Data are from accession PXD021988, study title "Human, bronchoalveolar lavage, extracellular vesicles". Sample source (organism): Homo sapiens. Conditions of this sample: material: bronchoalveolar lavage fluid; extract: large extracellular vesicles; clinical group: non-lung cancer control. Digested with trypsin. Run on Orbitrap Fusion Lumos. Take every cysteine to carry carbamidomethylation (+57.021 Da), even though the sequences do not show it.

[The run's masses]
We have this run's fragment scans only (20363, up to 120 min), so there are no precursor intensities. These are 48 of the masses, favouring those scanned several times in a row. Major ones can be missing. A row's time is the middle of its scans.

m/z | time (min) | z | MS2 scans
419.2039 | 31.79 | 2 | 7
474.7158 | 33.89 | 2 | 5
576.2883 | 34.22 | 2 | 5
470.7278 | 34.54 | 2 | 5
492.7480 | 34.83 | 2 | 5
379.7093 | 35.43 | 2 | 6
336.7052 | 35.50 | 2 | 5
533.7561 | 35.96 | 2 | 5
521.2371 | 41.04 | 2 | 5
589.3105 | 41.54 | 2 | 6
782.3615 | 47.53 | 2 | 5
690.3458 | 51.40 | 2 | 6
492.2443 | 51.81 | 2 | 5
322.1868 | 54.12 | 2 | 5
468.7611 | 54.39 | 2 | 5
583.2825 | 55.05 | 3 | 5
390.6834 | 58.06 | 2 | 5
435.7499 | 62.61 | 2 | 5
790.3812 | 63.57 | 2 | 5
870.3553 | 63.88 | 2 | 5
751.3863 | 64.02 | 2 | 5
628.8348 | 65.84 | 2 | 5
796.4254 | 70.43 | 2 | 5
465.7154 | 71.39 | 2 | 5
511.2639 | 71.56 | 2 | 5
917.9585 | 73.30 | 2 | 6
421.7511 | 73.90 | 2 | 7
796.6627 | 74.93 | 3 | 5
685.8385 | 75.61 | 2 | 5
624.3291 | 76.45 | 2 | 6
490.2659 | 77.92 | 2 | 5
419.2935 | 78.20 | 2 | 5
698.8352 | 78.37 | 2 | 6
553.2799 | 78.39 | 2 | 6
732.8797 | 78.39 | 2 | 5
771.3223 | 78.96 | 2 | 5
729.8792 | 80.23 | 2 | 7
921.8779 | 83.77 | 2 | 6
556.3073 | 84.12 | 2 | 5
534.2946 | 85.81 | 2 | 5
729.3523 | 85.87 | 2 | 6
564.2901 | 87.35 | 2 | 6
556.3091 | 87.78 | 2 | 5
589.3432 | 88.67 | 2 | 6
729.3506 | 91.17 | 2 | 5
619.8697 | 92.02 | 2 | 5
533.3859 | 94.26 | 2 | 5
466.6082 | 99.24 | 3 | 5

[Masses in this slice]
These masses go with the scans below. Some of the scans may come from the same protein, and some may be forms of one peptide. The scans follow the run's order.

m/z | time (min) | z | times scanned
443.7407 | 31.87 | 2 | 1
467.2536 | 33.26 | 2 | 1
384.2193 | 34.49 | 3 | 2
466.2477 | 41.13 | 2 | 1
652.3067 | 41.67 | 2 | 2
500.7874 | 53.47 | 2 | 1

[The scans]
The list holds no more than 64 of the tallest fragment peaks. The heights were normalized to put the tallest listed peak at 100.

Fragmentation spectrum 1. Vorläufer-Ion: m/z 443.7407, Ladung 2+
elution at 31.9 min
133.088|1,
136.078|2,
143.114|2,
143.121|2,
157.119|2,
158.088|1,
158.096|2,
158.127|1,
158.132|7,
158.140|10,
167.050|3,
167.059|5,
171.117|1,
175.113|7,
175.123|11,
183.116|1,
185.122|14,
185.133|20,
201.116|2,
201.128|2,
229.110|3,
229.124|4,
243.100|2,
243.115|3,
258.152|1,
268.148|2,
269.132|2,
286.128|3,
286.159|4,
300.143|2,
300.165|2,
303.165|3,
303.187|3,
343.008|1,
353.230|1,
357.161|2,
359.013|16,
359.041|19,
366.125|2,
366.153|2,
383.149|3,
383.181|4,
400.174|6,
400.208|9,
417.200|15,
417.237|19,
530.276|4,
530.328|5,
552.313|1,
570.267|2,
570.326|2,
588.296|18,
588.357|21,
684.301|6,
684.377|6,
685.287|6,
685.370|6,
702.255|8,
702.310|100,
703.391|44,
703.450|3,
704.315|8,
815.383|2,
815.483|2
What each peak is:
  185.13 b2
  417.24 y3
  175.12 y1
  400.21 y3-NH3
  684.38 y6-H2O
  685.37 y6-NH3
  530.33 y4
  286.16 y2-NH3
  303.19 y2
  300.17 b3
  570.33 y5-NH3
  158.10 y1-NH3
  815.48 y7
Possible peptides:
- AIDGINQR (85%)
Protein: Cathelicidin antimicrobial peptide (CAMP, P49913)

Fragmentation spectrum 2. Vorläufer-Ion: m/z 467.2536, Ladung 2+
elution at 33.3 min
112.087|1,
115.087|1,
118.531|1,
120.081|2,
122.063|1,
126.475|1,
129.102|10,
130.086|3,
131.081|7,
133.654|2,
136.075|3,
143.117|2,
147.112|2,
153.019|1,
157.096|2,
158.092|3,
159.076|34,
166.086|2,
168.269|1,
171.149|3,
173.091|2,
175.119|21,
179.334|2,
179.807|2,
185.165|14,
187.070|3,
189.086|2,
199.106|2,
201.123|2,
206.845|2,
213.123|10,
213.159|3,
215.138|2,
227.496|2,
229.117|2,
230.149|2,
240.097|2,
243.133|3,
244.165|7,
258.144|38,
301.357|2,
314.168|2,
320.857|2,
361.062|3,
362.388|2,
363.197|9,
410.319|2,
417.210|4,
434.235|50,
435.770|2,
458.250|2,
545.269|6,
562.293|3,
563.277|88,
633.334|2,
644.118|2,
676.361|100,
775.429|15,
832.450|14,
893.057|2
What each peak is:
  676.36 y6
  563.28 y5
  258.14 b2
  175.12 y1
  545.27 y5-H2O
  158.09 y1-NH3
  230.15 a2
  314.17 b6-NH3++
  201.12 internal LS
  112.09 R-NH3 immonium
Possible peptides:
- EKLSSVDR (98%)
Protein: Scaffold attachment factor B2 (SAFB2, Q14151)

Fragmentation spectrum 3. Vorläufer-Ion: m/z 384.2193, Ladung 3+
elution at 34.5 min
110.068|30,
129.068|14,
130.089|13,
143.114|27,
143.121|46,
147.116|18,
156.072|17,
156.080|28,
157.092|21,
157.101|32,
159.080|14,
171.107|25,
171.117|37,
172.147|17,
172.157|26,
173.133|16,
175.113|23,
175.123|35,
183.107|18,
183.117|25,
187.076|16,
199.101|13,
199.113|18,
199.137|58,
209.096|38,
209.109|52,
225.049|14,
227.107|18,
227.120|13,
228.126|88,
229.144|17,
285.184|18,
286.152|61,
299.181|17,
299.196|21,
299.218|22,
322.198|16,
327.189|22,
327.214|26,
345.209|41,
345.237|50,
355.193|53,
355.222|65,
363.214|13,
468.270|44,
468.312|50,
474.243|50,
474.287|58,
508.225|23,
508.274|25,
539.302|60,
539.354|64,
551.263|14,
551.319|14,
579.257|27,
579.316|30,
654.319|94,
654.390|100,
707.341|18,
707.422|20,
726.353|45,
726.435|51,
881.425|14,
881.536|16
What each peak is:
  355.22 y6++
  345.24 y3
  175.12 y1
  110.07 H immonium
  327.21 y3-H2O
Possible peptides:
- ALEQRHAGLR (90%)
Protein: Filensin (BFSP1, Q12934)

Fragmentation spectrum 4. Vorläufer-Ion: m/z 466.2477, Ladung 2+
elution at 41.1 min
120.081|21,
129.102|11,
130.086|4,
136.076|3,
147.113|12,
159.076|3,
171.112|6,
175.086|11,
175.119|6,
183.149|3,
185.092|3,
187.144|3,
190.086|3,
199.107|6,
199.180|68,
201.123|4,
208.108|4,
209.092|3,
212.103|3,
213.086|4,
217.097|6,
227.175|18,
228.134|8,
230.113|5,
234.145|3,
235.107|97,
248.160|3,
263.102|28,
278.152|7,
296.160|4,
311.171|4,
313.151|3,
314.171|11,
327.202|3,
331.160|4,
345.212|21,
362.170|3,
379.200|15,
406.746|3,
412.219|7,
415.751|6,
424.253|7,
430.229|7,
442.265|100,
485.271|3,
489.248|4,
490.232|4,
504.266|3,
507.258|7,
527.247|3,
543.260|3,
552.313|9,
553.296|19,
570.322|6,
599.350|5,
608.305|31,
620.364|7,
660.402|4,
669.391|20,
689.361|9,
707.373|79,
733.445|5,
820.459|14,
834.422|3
What each peak is:
  442.27 y4
  235.11 a2
  263.10 b2
  120.08 F immonium
  345.21 y3
  669.39 y6
  553.30 y5-NH3
  147.11 y1
  129.10 y1-H2O
  552.31 y5-H2O
  228.13 internal VQ
  424.25 y4-H2O
  278.15 internal PPT-H2O
  199.11 internal PT
  570.32 y5
  171.11 internal PT-CO
  130.09 y1-NH3
  296.16 internal PPT
  490.23 b4
  248.16 y2
  327.20 y3-H2O
  362.17 b3
Possible peptides:
- DFVQPPTK (95%)
Protein: Kininogen-1 (KNG1, P01042)

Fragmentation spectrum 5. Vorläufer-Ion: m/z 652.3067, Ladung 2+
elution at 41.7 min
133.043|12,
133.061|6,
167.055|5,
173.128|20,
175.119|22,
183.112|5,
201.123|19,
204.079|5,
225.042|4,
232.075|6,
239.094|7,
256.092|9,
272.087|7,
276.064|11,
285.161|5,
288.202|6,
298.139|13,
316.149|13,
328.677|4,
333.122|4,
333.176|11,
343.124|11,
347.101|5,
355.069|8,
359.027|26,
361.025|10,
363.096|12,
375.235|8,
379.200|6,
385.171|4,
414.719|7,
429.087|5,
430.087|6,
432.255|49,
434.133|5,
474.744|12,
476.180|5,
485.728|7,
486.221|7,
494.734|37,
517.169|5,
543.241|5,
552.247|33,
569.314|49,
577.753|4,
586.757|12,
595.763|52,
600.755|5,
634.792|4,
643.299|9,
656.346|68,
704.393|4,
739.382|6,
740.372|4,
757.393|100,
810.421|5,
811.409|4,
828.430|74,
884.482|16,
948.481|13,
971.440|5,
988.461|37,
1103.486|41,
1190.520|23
What each peak is:
  757.39 y7
  828.43 y8
  656.35 y6
  595.76 y11++
  432.26 y4
  569.31 y5
  1103.49 y10
  988.46 y9
  494.73 y9++
  552.25 y10++
  1190.52 y11
  175.12 y1
  173.13 a2
  201.12 b2
  298.14 b3-H2O
  316.15 b3
  586.76 y11-H2O++
  133.04 C(cam) immonium
  363.10 internal SDC
  276.06 internal DC
  643.30 precursor-H2O++
  375.24 y3
  486.22 y9-NH3++
  485.73 y9-H2O++
  414.72 y8++
  379.20 y7++
  232.08 internal CA
  288.20 y2
  739.38 y7-H2O
  476.18 b4
  183.11 b2-H2O
  434.13 internal SDCA
  543.24 y10-H2O++
  810.42 y8-H2O
  347.10 internal DCA
  204.08 internal CA-CO
  971.44 y9-NH3
  811.41 y8-NH3
  333.12 internal CAT
  740.37 y7-NH3
  328.68 y6++
Possible peptides:
- LSDCATSHGSLR (99%)
Protein: BPI fold-containing family B member 1 (BPIFB1, Q8TDL5)

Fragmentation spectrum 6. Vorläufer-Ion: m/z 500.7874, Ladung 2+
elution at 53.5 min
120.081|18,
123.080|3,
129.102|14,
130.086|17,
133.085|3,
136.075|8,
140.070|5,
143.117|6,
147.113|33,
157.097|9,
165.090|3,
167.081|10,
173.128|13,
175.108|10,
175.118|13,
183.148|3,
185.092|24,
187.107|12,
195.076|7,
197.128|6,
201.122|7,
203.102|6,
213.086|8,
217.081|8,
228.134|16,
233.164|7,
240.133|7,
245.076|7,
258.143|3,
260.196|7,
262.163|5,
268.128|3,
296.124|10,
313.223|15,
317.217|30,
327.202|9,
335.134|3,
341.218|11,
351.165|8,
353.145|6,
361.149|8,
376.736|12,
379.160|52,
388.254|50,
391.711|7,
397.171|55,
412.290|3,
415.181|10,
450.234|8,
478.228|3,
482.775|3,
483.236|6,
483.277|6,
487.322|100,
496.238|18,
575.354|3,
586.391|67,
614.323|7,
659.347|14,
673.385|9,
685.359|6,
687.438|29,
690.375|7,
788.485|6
What each peak is:
  487.32 y5
  586.39 y6
  397.17 b4-H2O
  388.25 y4
  147.11 y1
  317.22 y3
  687.44 y7
  185.09 a2
  496.24 b5-H2O
  130.09 y1-NH3
  228.13 internal VAG
  129.10 y1-H2O
  173.13 internal TV-CO
  341.22 internal VAGI
  175.11 internal TT-CO
  415.18 b4
  296.12 b3-H2O
  327.20 internal VVAG
  213.09 b2
  260.20 y2
  201.12 internal TV
  195.08 b2-H2O
  788.49 y8
  203.10 internal TT
Possible peptides:
- (pyro)-QTTTVVAGIK (99%)
Protein: Prominin-1 (PROM1, O43490)

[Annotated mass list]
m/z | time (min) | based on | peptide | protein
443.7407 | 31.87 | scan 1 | AIDGINQR | CAMP
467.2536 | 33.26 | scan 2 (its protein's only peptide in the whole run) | EKLSSVDR | SAFB2 (rests on one peptide)
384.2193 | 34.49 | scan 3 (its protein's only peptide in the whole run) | ALEQRHAGLR | BFSP1 (rests on one peptide)
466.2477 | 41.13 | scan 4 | DFVQPPTK | KNG1
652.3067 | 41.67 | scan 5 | LSDCATSHGSLR | BPIFB1
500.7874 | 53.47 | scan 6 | (pyro)-QTTTVVAGIK | PROM1